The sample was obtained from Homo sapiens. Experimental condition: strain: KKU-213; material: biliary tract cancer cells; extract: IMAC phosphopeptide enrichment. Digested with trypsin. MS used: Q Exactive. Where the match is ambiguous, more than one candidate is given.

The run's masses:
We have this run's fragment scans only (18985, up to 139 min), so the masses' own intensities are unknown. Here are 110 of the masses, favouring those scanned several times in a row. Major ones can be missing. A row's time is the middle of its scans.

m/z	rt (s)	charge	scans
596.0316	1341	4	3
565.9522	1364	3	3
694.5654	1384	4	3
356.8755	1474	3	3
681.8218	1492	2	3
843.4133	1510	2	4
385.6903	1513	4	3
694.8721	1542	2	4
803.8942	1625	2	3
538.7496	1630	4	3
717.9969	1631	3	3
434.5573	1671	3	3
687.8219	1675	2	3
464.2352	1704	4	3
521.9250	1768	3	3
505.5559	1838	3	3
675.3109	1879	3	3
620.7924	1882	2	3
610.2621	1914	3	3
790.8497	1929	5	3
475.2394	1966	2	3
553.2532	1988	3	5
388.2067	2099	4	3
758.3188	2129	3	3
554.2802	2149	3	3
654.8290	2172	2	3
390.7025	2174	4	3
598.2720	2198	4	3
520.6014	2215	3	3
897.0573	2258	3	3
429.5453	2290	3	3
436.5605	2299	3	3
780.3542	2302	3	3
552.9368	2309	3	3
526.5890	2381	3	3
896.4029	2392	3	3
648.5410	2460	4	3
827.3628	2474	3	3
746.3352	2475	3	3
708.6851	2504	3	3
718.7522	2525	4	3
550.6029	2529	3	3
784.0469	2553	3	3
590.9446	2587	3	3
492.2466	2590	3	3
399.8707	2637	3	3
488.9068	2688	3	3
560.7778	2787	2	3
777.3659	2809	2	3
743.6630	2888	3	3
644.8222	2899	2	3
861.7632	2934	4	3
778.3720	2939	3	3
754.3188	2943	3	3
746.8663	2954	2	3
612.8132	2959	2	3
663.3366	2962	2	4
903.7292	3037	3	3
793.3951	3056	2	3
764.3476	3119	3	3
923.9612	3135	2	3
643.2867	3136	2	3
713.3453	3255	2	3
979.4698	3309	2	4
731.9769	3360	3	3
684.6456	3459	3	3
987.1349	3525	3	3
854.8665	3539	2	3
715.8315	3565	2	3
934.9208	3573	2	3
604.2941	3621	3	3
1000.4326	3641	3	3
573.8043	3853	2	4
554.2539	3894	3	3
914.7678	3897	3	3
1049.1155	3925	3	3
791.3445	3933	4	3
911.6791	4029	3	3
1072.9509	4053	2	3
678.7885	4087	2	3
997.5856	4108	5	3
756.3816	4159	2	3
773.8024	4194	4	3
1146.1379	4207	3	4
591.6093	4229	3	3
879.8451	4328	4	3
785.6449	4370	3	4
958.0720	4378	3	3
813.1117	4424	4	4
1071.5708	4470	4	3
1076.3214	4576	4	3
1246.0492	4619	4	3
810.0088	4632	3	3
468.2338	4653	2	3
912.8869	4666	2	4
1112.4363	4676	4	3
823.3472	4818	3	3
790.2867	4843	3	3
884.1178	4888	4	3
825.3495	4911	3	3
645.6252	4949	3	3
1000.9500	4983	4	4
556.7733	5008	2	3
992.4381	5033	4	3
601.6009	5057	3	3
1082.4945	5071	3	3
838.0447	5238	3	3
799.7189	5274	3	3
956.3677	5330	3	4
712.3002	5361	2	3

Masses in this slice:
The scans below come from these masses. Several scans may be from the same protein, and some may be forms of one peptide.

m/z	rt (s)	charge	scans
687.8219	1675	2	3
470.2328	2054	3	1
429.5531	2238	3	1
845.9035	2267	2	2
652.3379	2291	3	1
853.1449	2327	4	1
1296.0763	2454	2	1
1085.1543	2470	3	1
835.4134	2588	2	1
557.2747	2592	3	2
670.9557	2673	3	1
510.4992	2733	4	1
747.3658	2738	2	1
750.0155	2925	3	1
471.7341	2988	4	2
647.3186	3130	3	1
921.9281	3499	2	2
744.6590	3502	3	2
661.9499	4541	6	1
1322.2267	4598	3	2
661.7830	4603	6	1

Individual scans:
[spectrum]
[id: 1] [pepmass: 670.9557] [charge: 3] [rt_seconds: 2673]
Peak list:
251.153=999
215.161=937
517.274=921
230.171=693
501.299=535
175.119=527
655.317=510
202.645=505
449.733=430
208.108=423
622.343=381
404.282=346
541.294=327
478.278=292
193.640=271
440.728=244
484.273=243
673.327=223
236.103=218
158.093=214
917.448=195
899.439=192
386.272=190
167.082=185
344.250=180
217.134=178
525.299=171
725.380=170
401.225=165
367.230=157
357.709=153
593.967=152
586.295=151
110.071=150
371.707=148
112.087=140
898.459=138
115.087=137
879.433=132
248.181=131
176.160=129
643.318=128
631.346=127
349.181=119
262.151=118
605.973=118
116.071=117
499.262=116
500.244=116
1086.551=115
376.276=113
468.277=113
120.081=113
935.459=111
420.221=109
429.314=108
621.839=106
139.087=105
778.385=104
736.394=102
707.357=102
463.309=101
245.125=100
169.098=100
Marked peaks:
175.119	y1 +R
262.151	y2 +S
349.181	y3 +S
420.221	y4 +A
517.274	y5 +P
935.459	y9
386.272	b1 +(tmt)-R
193.640	b1^2
501.299	b2 +N(deam)
251.153	b2^2
158.093	y1-NH3
245.125	y2-NH3
499.262	y5-H2O
500.244	y5-NH3
586.295	y6-H2O
673.327	y7-H2O
917.448	y9-H2O
484.273	b2-NH3
541.294	b3-NH3
112.087	R-NH3 immonium
120.081	F immonium
230.171	whole tag
Top hit: (tmt)-RN(deam)GPS(ph)S(ph)SPFSSPASSR (high)
From: Nuclear envelope pore membrane protein POM 121 (POM121, Q96HA1) (or a close relative)

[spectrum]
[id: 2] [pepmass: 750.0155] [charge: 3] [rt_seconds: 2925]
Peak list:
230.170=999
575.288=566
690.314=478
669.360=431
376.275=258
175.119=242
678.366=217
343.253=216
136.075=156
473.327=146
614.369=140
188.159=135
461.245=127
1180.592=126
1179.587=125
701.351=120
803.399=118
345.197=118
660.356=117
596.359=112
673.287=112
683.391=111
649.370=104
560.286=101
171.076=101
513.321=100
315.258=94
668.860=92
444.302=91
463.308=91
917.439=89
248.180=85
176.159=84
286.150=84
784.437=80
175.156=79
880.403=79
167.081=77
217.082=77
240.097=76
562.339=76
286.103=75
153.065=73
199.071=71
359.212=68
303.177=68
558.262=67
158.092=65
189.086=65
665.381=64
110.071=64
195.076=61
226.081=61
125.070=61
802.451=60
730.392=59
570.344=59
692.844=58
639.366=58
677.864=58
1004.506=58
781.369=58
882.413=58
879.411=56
Marked peaks:
175.119	y1 +R
303.177	y2 +Q
461.245	y4 +SA
575.288	y5 +N
690.314	y6 +N(deam)
803.399	y7 +I
917.439	y8 +N
343.253	b1 +(tmt)-L
444.302	b2 +T
158.092	y1-NH3
286.150	y2-NH3
558.262	y5-NH3
673.287	y6-NH3
513.321	b3-H3PO4
614.369	b4-H3PO4
781.369	b5-H2O
802.451	b6-H3PO4
882.413	b6-H2O
1004.506	b8-H3PO4
315.258	a1
230.170	whole tag
Top hit: (tmt)-LTS(ph)TSTSDTQNIN(deam)NSAQR (high)
From: Fibroblast growth factor receptor substrate 2 (FRS2, Q8WU20)

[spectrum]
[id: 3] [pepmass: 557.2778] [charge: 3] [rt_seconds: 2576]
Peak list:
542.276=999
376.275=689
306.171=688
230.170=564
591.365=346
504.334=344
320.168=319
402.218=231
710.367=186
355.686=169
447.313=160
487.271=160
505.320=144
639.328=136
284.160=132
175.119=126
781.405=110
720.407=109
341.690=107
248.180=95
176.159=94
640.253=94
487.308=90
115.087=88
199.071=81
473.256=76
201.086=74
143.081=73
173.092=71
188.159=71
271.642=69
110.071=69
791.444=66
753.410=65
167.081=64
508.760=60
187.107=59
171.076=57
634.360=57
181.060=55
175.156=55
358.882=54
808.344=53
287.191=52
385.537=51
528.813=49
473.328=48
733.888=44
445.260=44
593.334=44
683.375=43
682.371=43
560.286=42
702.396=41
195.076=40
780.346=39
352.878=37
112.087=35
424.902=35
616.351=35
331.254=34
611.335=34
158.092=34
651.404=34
Marked peaks:
376.275	y1 +K(tmt)
447.313	y2 +A
504.334	y3 +G
591.365	y4 +S
720.407	y5 +E
791.444	y6 +A
287.191	b1 +(tmt)-G
402.218	b2 +D
473.256	b3 +A
640.253	b4 +S(ph)
808.344	b6 +PA
487.308	y3-NH3
702.396	y5-H2O
542.276	b4-H3PO4
639.328	b5-H3PO4
710.367	b6-H3PO4
781.405	b7-H3PO4
445.260	a3
780.346	a6
115.087	internal AA-CO
143.081	internal AA
173.092	internal AE-CO
201.086	internal AE
230.170	whole tag
Top hit: (tmt)-GDAS(ph)PAAAESGAK(tmt) (very high)
From: Myristoylated alanine-rich C-kinase substrate (MARCKS, P29966)

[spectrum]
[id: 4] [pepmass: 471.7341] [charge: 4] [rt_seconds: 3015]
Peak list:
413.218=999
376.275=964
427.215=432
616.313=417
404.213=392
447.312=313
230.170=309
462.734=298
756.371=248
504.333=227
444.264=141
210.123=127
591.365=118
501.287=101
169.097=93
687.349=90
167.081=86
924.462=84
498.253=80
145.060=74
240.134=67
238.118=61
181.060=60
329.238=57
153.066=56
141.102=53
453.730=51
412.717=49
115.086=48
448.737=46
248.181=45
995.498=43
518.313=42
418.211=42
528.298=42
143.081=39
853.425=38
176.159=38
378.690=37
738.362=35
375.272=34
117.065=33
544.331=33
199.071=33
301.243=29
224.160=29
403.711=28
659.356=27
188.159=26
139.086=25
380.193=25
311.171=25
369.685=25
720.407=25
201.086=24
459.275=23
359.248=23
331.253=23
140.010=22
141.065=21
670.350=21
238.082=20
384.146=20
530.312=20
Relative to scan 3, this peptide measures about 214.10 Da heavier. Shared peaks include scan 3's y1, y2, y3, y4 and y5. Shifted by that mass: that scan's b1 to 501.287 (b3 here), b2 to 616.313 (b4 here), b3 to 687.349 (b5 here).
Marked peaks:
376.275	y1 +K(tmt)
447.312	y2 +A
224.160	y2^2
504.333	y3 +G
591.365	y4 +S
720.407	y5 +E
329.238	b1 +(tmt)-V
444.264	b2 +N(deam)
501.287	b3 +G
616.313	b4 +D
687.349	b5 +A
359.248	y1-NH3
756.371	b6-H3PO4
853.425	b7-H3PO4
924.462	b8-H3PO4
995.498	b9-H3PO4
301.243	a1
659.356	a5
115.086	internal AA-CO
117.065	internal SG-CO
141.102	internal PA-CO
143.081	internal AA
145.060	internal SG
169.097	internal PA
201.086	internal AE
240.134	internal PAA
311.171	internal PAAA
230.170	whole tag
Top hit: (tmt)-VN(deam)GDAS(ph)PAAAESGAK(tmt) (moderate)
From: Myristoylated alanine-rich C-kinase substrate (MARCKS, P29966), if the peptide is right

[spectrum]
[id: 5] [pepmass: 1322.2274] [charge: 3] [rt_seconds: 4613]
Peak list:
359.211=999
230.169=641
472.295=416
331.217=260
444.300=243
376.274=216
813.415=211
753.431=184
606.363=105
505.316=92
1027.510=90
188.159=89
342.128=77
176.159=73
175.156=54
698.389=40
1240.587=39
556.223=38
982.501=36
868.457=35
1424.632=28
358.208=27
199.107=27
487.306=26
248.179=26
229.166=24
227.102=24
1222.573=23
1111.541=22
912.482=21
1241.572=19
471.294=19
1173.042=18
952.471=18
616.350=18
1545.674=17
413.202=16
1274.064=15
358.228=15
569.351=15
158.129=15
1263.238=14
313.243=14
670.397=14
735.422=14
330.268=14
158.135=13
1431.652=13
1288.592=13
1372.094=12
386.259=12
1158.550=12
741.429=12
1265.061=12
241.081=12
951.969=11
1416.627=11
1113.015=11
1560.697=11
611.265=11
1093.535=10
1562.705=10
Marked peaks:
376.274	y1 +K(tmt)
505.316	y2 +E
606.363	y3 +T
753.431	y4 +F
868.457	y5 +D
982.501	y6 +N
1111.541	y7 +E
1240.587	y8 +E
359.211	b1 +(tmt)-E
472.295	b2 +I
569.351	b3 +P
698.389	b4 +E
813.415	b5 +D
912.482	b6 +V
1027.510	b7 +D
1158.550	b8 +M
1416.627	b10 +EE
1545.674	b11 +E
951.969	b12^2 +K(tmt)
487.306	y2-H2O
735.422	y4-H2O
1093.535	y7-H2O
1222.573	y8-H2O
1424.632	y10-H3PO4
1173.042	b16-H3PO4^2
331.217	a1
444.300	a2
670.397	a4
199.107	internal PE-CO
227.102	internal PE
342.128	internal PED
556.223	internal PEDVD
616.350	internal EEK(tmt)
230.169	whole tag
952.471	b12^2 M+1
Top hit: (tmt)-EIPEDVDMEEEK(tmt)ES(ph)EDS(ph)DEENDFTEK(tmt) (very high)
From: WD repeat-containing protein 75 (WDR75, Q8IWA0)

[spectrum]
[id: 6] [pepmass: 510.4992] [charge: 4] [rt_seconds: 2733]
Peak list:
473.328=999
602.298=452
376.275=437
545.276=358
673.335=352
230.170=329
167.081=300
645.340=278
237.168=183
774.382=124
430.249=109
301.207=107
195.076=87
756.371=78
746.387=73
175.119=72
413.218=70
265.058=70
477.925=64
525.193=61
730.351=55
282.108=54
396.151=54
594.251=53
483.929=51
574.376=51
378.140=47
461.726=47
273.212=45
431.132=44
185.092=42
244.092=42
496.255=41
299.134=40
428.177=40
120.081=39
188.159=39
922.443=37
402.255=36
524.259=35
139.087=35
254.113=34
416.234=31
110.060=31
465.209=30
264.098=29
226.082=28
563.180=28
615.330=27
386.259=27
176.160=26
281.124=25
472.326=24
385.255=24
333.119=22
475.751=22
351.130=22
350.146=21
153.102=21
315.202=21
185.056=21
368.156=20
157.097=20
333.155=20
Marked peaks:
376.275	y1 +K(tmt)
473.328	y2 +P
237.168	y2^2
574.376	y3 +T
301.207	b1 +(tmt)-A
430.249	b2 +E
545.276	b3 +D
602.298	b4 +G
673.335	b5 +A
774.382	b6 +T
756.371	b6-H2O
273.212	a1
402.255	a2
645.340	a5
746.387	a6
157.097	internal PS-CO
167.081	internal PS-H2O
185.092	internal PS
226.082	internal NE-H2O
244.092	internal NE
265.058	internal PS(ph)
281.124	internal PSN-H2O
299.134	internal PSN
428.177	internal PSNE
230.170	whole tag
Top hit: (tmt)-AEDGATPS(ph)PSNETPK(tmt) (moderate) / (tmt)-AEDGATPSPS(ph)NETPK(tmt) (very low) / (tmt)-AEDGAT(ph)PSPSNETPK(tmt) (very low)
From: Myristoylated alanine-rich C-kinase substrate (MARCKS, P29966)

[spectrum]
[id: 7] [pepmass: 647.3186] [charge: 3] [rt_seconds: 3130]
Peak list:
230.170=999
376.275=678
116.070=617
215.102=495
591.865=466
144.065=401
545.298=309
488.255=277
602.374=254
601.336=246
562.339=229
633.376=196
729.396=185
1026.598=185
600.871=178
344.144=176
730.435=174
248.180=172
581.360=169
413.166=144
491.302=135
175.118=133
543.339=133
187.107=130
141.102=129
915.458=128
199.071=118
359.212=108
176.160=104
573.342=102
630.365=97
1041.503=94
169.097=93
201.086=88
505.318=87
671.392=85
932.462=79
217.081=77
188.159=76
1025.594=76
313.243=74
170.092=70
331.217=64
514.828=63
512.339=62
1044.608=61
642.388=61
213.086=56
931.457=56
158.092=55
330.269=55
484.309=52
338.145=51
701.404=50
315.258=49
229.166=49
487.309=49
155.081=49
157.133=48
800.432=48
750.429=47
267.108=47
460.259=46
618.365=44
Marked peaks:
376.275	y1 +K(tmt)
491.302	y2 +D
562.339	y3 +A
633.376	y4 +A
730.435	y5 +P
359.212	b1 +(tmt)-E
488.255	b2 +E
601.336	b3 +L
729.396	b4 +Q
800.432	b5 +A
915.458	b6 +N(deam)
1041.503	b8-H3PO4
331.217	a1
460.259	a2
573.342	a3
701.404	a4
230.170	whole tag
Top hit: (tmt)-EELQAN(deam)GS(ph)APAADK(tmt) (high)
From: Myristoylated alanine-rich C-kinase substrate (MARCKS, P29966)

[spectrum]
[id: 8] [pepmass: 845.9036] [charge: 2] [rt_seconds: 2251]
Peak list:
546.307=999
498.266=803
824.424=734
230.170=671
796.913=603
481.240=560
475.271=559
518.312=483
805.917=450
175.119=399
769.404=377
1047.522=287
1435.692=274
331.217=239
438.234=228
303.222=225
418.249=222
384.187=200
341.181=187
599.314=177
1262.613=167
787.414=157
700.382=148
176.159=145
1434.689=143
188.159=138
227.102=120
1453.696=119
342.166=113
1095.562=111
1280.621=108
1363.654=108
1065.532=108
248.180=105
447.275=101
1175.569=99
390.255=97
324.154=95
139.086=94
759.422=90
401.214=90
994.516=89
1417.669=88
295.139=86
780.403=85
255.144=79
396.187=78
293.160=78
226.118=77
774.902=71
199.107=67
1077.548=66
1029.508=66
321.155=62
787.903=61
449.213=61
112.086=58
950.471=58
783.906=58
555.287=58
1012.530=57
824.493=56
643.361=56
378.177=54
Marked peaks:
175.119	y1 +R
401.214	y3 +PE
498.266	y4 +P
599.314	y5 +T
824.424	y7 +PQ
331.217	b1 +(tmt)-T
418.249	b2 +S
475.271	b3 +G
546.307	b4 +A
643.361	b5 +P
700.382	b6 +G
384.187	y3-NH3
481.240	y4-NH3
950.471	y9-H3PO4
1047.522	y10-H3PO4
1175.569	y12-H3PO4
1262.613	y13-H3PO4
769.404	b7-H3PO4
994.516	b9-H3PO4
1095.562	b10-H3PO4
303.222	a1
390.255	a2
447.275	a3
518.312	a4
796.913	precursor-H3PO4^2
199.107	internal TP
226.118	internal PQ
227.102	internal PE
324.154	internal PPE
112.086	R-NH3 immonium
230.170	whole tag
Top hit: (tmt)-TSGAPGS(ph)PQTPPER (very high)
From: Protein HEXIM2 (HEXIM2, Q96MH2)

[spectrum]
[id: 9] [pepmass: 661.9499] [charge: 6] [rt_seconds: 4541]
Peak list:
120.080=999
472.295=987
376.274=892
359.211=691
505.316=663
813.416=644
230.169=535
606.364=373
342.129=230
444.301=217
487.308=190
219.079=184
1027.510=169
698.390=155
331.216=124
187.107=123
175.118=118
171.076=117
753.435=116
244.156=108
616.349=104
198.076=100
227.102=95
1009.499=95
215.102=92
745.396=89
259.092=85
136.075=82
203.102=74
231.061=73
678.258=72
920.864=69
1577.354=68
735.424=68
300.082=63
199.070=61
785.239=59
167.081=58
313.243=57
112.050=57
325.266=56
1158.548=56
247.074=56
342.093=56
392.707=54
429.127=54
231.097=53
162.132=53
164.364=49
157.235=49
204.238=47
Marked peaks:
376.274	y1 +K(tmt)
505.316	y2 +E
606.364	y3 +T
753.435	y4 +F
359.211	b1 +(tmt)-E
472.295	b2 +I
698.390	b4 +PE
813.416	b5 +D
1027.510	b7 +VD
1158.548	b8 +M
487.308	y2-H2O
244.156	y2-H2O^2
735.424	y4-H2O
1009.499	b7-H2O
331.216	a1
444.301	a2
187.107	internal DV-CO
203.102	internal TE-CO
215.102	internal DV
219.079	internal DM-CO
227.102	internal PE
231.097	internal TE
247.074	internal DM
259.092	internal EE
342.129	internal PED
616.349	internal EEK(tmt)
120.080	F immonium
230.169	whole tag
Top hit: (tmt)-EIPEDVDMEEEK(tmt)ES(ph)EDS(ph)DEENDFTEK(tmt) isolated at M+2 (moderate) / (tmt)-EIPEDVDMEEEK(tmt)ES(ph)EDS(ph)DEEN(deam)DFTEK(tmt) isolated at M+1 (very low)
From: WD repeat-containing protein 75 (WDR75, Q8IWA0)

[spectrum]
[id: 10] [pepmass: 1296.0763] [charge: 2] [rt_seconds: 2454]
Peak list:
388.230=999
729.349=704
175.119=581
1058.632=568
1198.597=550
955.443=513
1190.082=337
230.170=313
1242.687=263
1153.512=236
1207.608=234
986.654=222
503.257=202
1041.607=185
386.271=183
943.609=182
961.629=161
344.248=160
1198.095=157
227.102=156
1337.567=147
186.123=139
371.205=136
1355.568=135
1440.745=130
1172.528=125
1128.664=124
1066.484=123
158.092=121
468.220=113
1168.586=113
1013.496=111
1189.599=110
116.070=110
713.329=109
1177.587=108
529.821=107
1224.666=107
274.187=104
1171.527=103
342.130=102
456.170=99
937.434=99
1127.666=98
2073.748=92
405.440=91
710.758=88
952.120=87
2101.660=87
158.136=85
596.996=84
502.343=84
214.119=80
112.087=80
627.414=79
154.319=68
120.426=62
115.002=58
Marked peaks:
175.119	y1 +R
274.187	y2 +V
388.230	y3 +N
503.257	y4 +D
729.349	y6 +PE
955.443	y8 +PE
386.271	b1 +(tmt)-R
943.609	b4 +K(tmt)AE
1058.632	b5 +D
158.092	y1-NH3
371.205	y3-NH3
937.434	y8-H2O
1066.484	y9-H2O
1153.512	y10-H3PO4
1041.607	b5-NH3
1127.666	b6-H3PO4
1242.687	b7-H3PO4
186.123	internal NV-CO
214.119	internal NV
227.102	internal EP
342.130	internal PED
456.170	internal PEDN
112.087	R-NH3 immonium
230.170	whole tag
1128.664	b6-H3PO4 M+1
Top hit: (tmt)-RK(tmt)AEDS(ph)DS(ph)EPEPEDNVR (very high)
From: 5'-3' exoribonuclease 2 (XRN2, Q9H0D6)

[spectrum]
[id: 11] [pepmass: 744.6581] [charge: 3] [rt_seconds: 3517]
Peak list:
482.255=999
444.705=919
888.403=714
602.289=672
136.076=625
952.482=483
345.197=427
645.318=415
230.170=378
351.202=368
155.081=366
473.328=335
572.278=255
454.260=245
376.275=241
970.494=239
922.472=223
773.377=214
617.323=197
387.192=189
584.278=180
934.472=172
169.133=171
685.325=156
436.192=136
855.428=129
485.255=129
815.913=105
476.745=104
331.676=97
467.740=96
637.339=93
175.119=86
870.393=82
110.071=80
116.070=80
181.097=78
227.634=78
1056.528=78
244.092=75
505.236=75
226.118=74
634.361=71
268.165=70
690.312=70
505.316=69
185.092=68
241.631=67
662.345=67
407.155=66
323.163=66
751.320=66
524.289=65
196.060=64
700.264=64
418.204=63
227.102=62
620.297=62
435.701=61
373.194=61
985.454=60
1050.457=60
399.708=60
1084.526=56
Marked peaks:
175.119	y1 +R
700.264	y6
345.197	b1 +(tmt)-D
482.255	b2 +H
241.631	b2^2
645.318	b3 +Y
323.163	b3^2
773.377	b4 +Q
387.192	b4^2
888.403	b5 +D
444.705	b5^2
985.454	b6 +P
1084.526	b7 +V
418.204	y4-H3PO4
505.236	y5-H3PO4
602.289	y6-H3PO4
1050.457	y10-H3PO4
870.393	b5-H2O
435.701	b5-H2O^2
436.192	b5-NH3^2
454.260	a2
617.323	a3
1056.528	a7
155.081	internal PG
185.092	internal PS
244.092	internal QD
268.165	internal PGI
351.202	internal PVPG
407.155	internal YQD
110.071	H immonium
136.076	Y immonium
230.170	whole tag
Top hit: (tmt)-DHYQDPVPGIT(ph)PSSSS(ph)R (very low) / (tmt)-DHYQDPVPGIT(ph)PSS(ph)SSR (very low) / (tmt)-DHYQDPVPGIT(ph)PSSS(ph)SR (very low) / (tmt)-DHYQDPVPGIT(ph)PS(ph)SSSR (very low)
From: Transcription elongation factor SPT6 (SUPT6H, Q7KZ85)

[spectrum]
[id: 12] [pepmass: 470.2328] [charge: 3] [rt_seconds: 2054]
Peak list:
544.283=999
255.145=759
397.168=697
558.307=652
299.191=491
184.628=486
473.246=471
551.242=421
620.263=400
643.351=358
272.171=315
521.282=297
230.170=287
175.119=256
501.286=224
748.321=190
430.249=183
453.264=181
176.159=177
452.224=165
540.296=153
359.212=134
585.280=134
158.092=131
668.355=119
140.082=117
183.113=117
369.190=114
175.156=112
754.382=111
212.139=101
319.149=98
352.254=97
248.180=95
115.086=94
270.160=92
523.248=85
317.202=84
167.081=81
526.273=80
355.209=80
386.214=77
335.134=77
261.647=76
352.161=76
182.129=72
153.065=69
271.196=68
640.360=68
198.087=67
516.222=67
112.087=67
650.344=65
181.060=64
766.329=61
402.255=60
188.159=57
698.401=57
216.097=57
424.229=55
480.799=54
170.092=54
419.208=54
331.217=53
Marked peaks:
175.119	y1 +R
272.171	y2 +P
386.214	y3 +N
473.246	y4 +S
544.283	y5 +A
643.351	y6 +V
397.168	b1 +(tmt)-S(ph)
551.242	b3 +PG
766.329	b5 +SQ
158.092	y1-NH3
255.145	y2-NH3
369.190	y3-NH3
526.273	y5-H2O
754.382	y7-NH3
453.264	b3-H3PO4
540.296	b4-H3PO4
620.263	b4-H2O
668.355	b5-H3PO4
748.321	b5-H2O
523.248	a3
198.087	internal SQ-H2O
216.097	internal SQ
112.087	R-NH3 immonium
230.170	whole tag
Top hit: (tmt)-S(ph)PGSQVASNPR (very high)
From: 5'-3' exoribonuclease 2 (XRN2, Q9H0D6)

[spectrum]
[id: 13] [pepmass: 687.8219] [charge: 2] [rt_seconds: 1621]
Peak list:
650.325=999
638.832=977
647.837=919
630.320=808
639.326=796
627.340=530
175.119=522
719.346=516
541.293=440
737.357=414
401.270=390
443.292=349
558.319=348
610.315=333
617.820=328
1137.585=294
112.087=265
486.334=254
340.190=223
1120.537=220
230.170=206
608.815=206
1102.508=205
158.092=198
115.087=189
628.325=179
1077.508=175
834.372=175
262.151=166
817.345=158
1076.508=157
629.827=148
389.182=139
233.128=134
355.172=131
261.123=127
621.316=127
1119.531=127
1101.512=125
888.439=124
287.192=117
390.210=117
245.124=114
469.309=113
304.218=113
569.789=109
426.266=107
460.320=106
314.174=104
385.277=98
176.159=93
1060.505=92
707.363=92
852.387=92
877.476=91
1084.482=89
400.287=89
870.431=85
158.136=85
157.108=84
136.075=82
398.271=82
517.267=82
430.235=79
Marked peaks:
175.119	y1 +R
262.151	y2 +S
390.210	y3 +Q
650.325	y5 +PY
287.192	b1 +(tmt)-G
443.292	b2 +R
558.319	b3 +D
157.108	y1-H2O
158.092	y1-NH3
245.124	y2-NH3
719.346	y6-H3PO4
834.372	y7-H3PO4
426.266	b2-NH3
541.293	b3-NH3
627.340	b4-H3PO4
314.174	b4-H3PO4^2
638.832	precursor-H3PO4^2
389.182	internal PYQ
112.087	R-NH3 immonium
136.075	Y immonium
230.170	whole tag
Top hit: (tmt)-GRDS(ph)PYQSR (very high)
From: Serine/arginine-rich splicing factor 9 (SRSF9, Q13242)

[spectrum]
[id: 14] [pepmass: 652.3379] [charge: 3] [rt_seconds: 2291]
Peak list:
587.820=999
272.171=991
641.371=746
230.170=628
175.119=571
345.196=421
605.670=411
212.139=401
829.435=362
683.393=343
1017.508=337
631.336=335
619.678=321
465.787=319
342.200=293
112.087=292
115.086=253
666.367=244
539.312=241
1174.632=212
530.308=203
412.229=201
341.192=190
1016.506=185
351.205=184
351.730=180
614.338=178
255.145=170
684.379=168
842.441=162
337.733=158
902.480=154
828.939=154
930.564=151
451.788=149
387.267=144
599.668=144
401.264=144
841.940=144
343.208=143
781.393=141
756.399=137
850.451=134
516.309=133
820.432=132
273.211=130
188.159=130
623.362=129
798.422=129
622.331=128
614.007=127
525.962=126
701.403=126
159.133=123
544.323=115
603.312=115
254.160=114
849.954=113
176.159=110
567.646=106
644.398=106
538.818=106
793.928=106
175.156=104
Marked peaks: none
Top hit: no reliable match

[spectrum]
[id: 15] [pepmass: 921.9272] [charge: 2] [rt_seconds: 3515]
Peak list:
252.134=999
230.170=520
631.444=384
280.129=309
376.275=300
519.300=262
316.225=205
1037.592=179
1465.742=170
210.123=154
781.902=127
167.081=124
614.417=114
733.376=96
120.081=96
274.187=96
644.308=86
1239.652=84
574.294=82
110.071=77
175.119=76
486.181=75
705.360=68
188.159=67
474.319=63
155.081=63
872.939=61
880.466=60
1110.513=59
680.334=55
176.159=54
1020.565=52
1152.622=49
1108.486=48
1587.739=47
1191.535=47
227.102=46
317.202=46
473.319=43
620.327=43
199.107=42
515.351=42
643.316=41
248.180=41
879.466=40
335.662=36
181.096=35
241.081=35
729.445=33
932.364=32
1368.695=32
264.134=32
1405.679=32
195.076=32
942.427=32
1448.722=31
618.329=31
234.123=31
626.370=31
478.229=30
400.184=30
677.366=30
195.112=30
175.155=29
Marked peaks:
376.275	y1 +K(tmt)
631.444	y3 +VR
1037.592	y7
519.300	y7^2
1152.622	y8 +D
1239.652	y9 +S
620.327	y9^2
1368.695	y10 +E
1465.742	y11 +P
733.376	y11^2
781.902	y12^2 +P
515.351	y2-NH3
614.417	y3-NH3
729.445	y4-NH3
1020.565	y7-NH3
1448.722	y11-NH3
280.129	b3-H3PO4
872.939	precursor-H3PO4^2
486.181	internal PESDG
120.081	F immonium
230.170	whole tag
Top hit: (ac)-AS(ph)PPESDGFSDVRK(tmt) (very high)
From: Insulin receptor substrate 1 (IRS1, P35568)

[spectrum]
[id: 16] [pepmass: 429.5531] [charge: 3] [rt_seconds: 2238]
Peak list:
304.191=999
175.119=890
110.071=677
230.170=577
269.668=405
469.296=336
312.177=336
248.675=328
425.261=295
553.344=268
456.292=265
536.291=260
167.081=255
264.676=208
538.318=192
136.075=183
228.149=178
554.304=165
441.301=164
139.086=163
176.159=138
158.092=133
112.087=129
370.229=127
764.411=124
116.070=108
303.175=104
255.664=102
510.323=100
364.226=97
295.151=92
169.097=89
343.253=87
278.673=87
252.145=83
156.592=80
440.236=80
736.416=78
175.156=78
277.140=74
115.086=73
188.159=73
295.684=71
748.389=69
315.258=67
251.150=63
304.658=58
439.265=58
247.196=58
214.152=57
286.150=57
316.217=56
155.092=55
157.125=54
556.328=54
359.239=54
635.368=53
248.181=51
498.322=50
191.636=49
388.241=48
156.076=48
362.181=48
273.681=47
Marked peaks: none
Top hit: unassigned

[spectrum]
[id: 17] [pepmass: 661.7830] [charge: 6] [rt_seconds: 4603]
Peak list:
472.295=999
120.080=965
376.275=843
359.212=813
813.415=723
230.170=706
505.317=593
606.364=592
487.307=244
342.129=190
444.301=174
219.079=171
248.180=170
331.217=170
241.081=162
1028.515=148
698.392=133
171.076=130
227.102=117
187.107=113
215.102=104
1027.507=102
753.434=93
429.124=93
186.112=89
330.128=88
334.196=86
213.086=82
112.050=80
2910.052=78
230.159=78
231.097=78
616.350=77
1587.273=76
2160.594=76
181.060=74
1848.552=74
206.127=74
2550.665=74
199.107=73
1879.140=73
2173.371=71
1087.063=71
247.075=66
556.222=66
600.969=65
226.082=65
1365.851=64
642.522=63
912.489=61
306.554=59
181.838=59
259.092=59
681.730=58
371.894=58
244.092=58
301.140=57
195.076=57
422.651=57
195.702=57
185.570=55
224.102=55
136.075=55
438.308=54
Marked peaks:
376.275	y1 +K(tmt)
505.317	y2 +E
606.364	y3 +T
753.434	y4 +F
359.212	b1 +(tmt)-E
472.295	b2 +I
698.392	b4 +PE
813.415	b5 +D
912.489	b6 +V
1027.507	b7 +D
487.307	y2-H2O
331.217	a1
444.301	a2
187.107	internal DV-CO
199.107	internal PE-CO
213.086	internal TE-H2O
215.102	internal DV
219.079	internal DM-CO
226.082	internal EN-H2O
227.102	internal PE
231.097	internal TE
241.081	internal EE-H2O
244.092	internal EN
247.075	internal DM
259.092	internal EE
330.128	internal DVD
342.129	internal PED
556.222	internal PEDVD
616.350	internal EEK(tmt)
120.080	F immonium
230.170	whole tag
1028.515	b7 M+1
Top hit: (tmt)-EIPEDVDMEEEK(tmt)ES(ph)EDS(ph)DEENDFTEK(tmt) isolated at M+1 (moderate) / (tmt)-EIPEDVDMEEEK(tmt)ES(ph)EDS(ph)DEEN(deam)DFTEK(tmt) (very low)
From: WD repeat-containing protein 75 (WDR75, Q8IWA0)

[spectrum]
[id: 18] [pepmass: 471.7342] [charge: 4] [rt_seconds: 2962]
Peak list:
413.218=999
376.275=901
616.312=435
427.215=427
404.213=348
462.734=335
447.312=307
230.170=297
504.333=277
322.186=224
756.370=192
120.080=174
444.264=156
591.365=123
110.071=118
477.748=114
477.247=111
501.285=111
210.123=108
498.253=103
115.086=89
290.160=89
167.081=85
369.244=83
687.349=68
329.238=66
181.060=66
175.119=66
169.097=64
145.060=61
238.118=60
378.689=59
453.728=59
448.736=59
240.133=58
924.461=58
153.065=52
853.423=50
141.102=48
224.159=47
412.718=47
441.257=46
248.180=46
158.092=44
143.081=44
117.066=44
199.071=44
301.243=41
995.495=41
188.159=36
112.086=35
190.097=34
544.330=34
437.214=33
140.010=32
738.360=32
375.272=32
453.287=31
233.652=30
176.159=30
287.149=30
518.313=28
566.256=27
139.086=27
Marked peaks:
376.275	y1 +K(tmt)
447.312	y2 +A
224.159	y2^2
504.333	y3 +G
591.365	y4 +S
329.238	b1 +(tmt)-V
444.264	b2 +N(deam)
501.285	b3 +G
616.312	b4 +D
687.349	b5 +A
756.370	b6-H3PO4
853.423	b7-H3PO4
924.461	b8-H3PO4
995.495	b9-H3PO4
301.243	a1
240.133	internal PAA
230.170	whole tag
Top hit: (tmt)-VN(deam)GDAS(ph)PAAAESGAK(tmt) (low)
From: Myristoylated alanine-rich C-kinase substrate (MARCKS, P29966), if the peptide is right

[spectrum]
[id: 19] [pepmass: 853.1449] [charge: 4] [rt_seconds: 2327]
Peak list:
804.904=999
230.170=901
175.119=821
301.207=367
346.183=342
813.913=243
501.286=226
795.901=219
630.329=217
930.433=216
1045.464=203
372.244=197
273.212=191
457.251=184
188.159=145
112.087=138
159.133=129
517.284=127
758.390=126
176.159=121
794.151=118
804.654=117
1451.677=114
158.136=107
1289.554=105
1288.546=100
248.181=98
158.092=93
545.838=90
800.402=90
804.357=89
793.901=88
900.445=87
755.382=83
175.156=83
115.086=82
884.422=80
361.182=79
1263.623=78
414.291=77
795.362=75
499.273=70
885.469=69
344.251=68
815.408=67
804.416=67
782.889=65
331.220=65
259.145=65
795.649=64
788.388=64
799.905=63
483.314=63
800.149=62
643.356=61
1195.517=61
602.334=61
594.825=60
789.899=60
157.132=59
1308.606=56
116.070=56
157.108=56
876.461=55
Marked peaks:
175.119	y1 +R
331.220	y2 +R
517.284	y4 +GE
259.145	y4^2
301.207	b1 +(tmt)-A
372.244	b2 +A
501.286	b3 +E
630.329	b4 +E
758.390	b5 +Q
815.408	b6 +G
930.433	b7 +D
1045.464	b8 +D
1288.546	b10 +QD
157.108	y1-H2O
158.092	y1-NH3
499.273	y4-H2O
1289.554	y18-NH3^2
273.212	a1
344.251	a2
602.334	a4
112.087	R-NH3 immonium
230.170	whole tag
Top hit: (tmt)-AAEEQGDDQDSEK(tmt)S(ph)K(tmt)PAGS(ph)DGERR (very low) / (tmt)-AAEEQGDDQDS(ph)EK(tmt)SK(tmt)PAGS(ph)DGERR (very low) / (tmt)-AAEEQGDDQDS(ph)EK(tmt)S(ph)K(tmt)PAGSDGERR (very low)
From: Heterogeneous nuclear ribonucleoprotein U-like protein 2 (HNRNPUL2, Q1KMD3)

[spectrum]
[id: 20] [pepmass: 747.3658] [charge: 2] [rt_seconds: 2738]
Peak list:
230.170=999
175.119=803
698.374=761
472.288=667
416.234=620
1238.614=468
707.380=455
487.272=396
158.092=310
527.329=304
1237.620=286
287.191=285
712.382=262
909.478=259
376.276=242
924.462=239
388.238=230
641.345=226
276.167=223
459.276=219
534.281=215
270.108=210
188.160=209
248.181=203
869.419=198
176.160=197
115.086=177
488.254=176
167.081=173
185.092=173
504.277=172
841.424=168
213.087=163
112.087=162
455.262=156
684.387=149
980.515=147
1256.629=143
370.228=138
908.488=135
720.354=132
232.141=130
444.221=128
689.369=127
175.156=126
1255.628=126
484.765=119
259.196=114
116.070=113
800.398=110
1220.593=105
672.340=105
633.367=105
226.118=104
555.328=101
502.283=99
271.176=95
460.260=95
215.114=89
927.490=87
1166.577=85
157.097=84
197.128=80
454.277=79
Marked peaks:
175.119	y1 +R
472.288	y4 +PSL
287.191	b1 +(tmt)-G
416.234	b2 +E
487.272	b3 +A
641.345	b5 +PG
712.382	b6 +A
841.424	b7 +E
158.092	y1-NH3
271.176	y2-NH3
454.277	y4-H2O
455.262	y4-NH3
555.328	y5-H3PO4
909.478	y9-H3PO4
980.515	y10-H3PO4
924.462	b8-H3PO4
259.196	a1
388.238	a2
459.276	a3
684.387	a6
698.374	precursor-H3PO4^2
157.097	internal PS-CO
167.081	internal PS-H2O
185.092	internal PS
226.118	internal APG
112.087	R-NH3 immonium
230.170	whole tag
Top hit: (tmt)-GEAPGAET(ph)PSLR (very high)
From: Transmembrane and ubiquitin-like domain-containing protein 1 (TMUB1, Q9BVT8)

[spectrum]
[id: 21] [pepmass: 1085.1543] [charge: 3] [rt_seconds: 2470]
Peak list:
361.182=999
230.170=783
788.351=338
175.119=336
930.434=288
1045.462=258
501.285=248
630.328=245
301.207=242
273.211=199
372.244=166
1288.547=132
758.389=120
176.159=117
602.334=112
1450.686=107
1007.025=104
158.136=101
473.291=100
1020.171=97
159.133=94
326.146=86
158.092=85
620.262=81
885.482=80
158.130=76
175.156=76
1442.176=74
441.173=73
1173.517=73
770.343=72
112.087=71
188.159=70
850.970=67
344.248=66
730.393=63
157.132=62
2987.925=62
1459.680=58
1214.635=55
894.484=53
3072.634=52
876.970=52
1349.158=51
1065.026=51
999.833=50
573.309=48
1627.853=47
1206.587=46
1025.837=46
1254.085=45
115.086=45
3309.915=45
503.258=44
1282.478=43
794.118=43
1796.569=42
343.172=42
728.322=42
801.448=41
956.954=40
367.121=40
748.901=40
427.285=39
Marked peaks:
175.119	y1 +R
361.182	y3 +GE
620.262	y6 +GSD
788.351	y8 +PA
573.309	y9^2 +K(tmt)
301.207	b1 +(tmt)-A
372.244	b2 +A
501.285	b3 +E
630.328	b4 +E
758.389	b5 +Q
930.434	b7 +GD
1045.462	b8 +D
1173.517	b9 +Q
1288.547	b10 +D
158.092	y1-NH3
343.172	y3-H2O
770.343	y8-H2O
1214.635	y10-H3PO4
850.970	y12-H3PO4^2
273.211	a1
344.248	a2
473.291	a3
602.334	a4
730.393	a5
112.087	R-NH3 immonium
230.170	whole tag
Top hit: (tmt)-AAEEQGDDQDS(ph)EK(tmt)S(ph)K(tmt)PAGSDGER (very high)
From: Heterogeneous nuclear ribonucleoprotein U-like protein 2 (HNRNPUL2, Q1KMD3)

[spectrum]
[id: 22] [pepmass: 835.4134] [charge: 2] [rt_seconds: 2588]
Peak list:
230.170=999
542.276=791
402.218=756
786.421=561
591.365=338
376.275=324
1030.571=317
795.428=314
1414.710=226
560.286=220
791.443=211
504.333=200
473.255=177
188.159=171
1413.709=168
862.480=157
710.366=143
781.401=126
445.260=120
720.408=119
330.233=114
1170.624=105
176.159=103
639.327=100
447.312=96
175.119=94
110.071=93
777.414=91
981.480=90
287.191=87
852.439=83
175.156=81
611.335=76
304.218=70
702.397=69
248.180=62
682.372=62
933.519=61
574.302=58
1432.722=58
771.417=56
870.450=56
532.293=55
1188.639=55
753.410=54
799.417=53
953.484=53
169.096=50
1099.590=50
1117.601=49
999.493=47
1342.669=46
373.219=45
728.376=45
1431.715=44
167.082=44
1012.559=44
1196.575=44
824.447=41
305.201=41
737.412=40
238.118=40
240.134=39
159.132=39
Same neutral mass as scan 3, at another charge and at about the same time. Shared peaks include scan 3's b2, b3, y1, y2, y3, y4, y5 and y6.
Marked peaks:
376.275	y1 +K(tmt)
447.312	y2 +A
504.333	y3 +G
591.365	y4 +S
720.408	y5 +E
791.443	y6 +A
862.480	y7 +A
933.519	y8 +A
1030.571	y9 +P
287.191	b1 +(tmt)-G
402.218	b2 +D
473.255	b3 +A
702.397	y5-H2O
1012.559	y9-H2O
1099.590	y10-H3PO4
1170.624	y11-H3PO4
542.276	b4-H3PO4
639.327	b5-H3PO4
710.366	b6-H3PO4
781.401	b7-H3PO4
852.439	b8-H3PO4
981.480	b9-H3PO4
1196.575	b12-H3PO4
445.260	a3
786.421	precursor-H3PO4^2
169.096	internal PA
240.134	internal PAA
230.170	whole tag
Top hit: (tmt)-GDAS(ph)PAAAESGAK(tmt) (very high)
From: Myristoylated alanine-rich C-kinase substrate (MARCKS, P29966)

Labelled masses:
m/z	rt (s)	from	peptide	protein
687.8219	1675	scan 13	(tmt)-GRDS(ph)PYQSR	SRSF9
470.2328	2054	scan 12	(tmt)-S(ph)PGSQVASNPR	XRN2
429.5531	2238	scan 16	not assigned	-
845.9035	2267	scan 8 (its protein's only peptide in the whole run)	(tmt)-TSGAPGS(ph)PQTPPER	HEXIM2 (rests on one peptide)
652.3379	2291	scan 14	not assigned	-
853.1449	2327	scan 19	(tmt)-AAEEQGDDQDSEK(tmt)S(ph)K(tmt)PAGS(ph)DGERR (site uncertain)	HNRNPUL2
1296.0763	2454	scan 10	(tmt)-RK(tmt)AEDS(ph)DS(ph)EPEPEDNVR	XRN2
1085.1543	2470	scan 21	(tmt)-AAEEQGDDQDS(ph)EK(tmt)S(ph)K(tmt)PAGSDGER	HNRNPUL2
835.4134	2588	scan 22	(tmt)-GDAS(ph)PAAAESGAK(tmt)	MARCKS
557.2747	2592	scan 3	(tmt)-GDAS(ph)PAAAESGAK(tmt)	MARCKS
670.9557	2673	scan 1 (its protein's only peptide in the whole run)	(tmt)-RN(deam)GPS(ph)S(ph)SPFSSPASSR	POM121 (or a close relative) (rests on one peptide)
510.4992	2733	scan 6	(tmt)-AEDGATPS(ph)PSNETPK(tmt) (site uncertain)	MARCKS
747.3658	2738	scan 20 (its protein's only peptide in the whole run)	(tmt)-GEAPGAET(ph)PSLR	TMUB1 (rests on one peptide)
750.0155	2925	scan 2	(tmt)-LTS(ph)TSTSDTQNIN(deam)NSAQR	FRS2
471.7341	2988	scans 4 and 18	(tmt)-VN(deam)GDAS(ph)PAAAESGAK(tmt) (uncertain)	MARCKS, if the peptide is right
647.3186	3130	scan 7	(tmt)-EELQAN(deam)GS(ph)APAADK(tmt)	MARCKS
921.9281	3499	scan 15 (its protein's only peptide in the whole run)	(ac)-AS(ph)PPESDGFSDVRK(tmt)	IRS1 (rests on one peptide)
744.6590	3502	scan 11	(tmt)-DHYQDPVPGIT(ph)PSSSS(ph)R (site uncertain)	SUPT6H
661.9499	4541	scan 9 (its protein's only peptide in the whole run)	(tmt)-EIPEDVDMEEEK(tmt)ES(ph)EDS(ph)DEENDFTEK(tmt) isolated at M+2 (uncertain)	WDR75 (rests on one peptide)
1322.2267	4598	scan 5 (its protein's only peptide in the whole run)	(tmt)-EIPEDVDMEEEK(tmt)ES(ph)EDS(ph)DEENDFTEK(tmt)	WDR75 (rests on one peptide)
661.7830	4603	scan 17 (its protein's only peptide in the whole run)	(tmt)-EIPEDVDMEEEK(tmt)ES(ph)EDS(ph)DEENDFTEK(tmt) isolated at M+1 (uncertain)	WDR75 (rests on one peptide)

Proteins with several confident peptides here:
- Scans 3, 6, 7 and 22: 3 peptides of Myristoylated alanine-rich C-kinase substrate (MARCKS, P29966). These scans cover residues 43-69 and 138-152 of its 332 residues. Scans 4 and 18 may belong here too.
- Scans 10 and 12: 2 peptides of 5'-3' exoribonuclease 2 (XRN2, Q9H0D6). These scans cover residues 448-458 and 494-510 of its 950 residues.
- Scans 19 and 21: 2 peptides of Heterogeneous nuclear ribonucleoprotein U-like protein 2 (HNRNPUL2, Q1KMD3). These scans cover residues 175-198 of its 747 residues.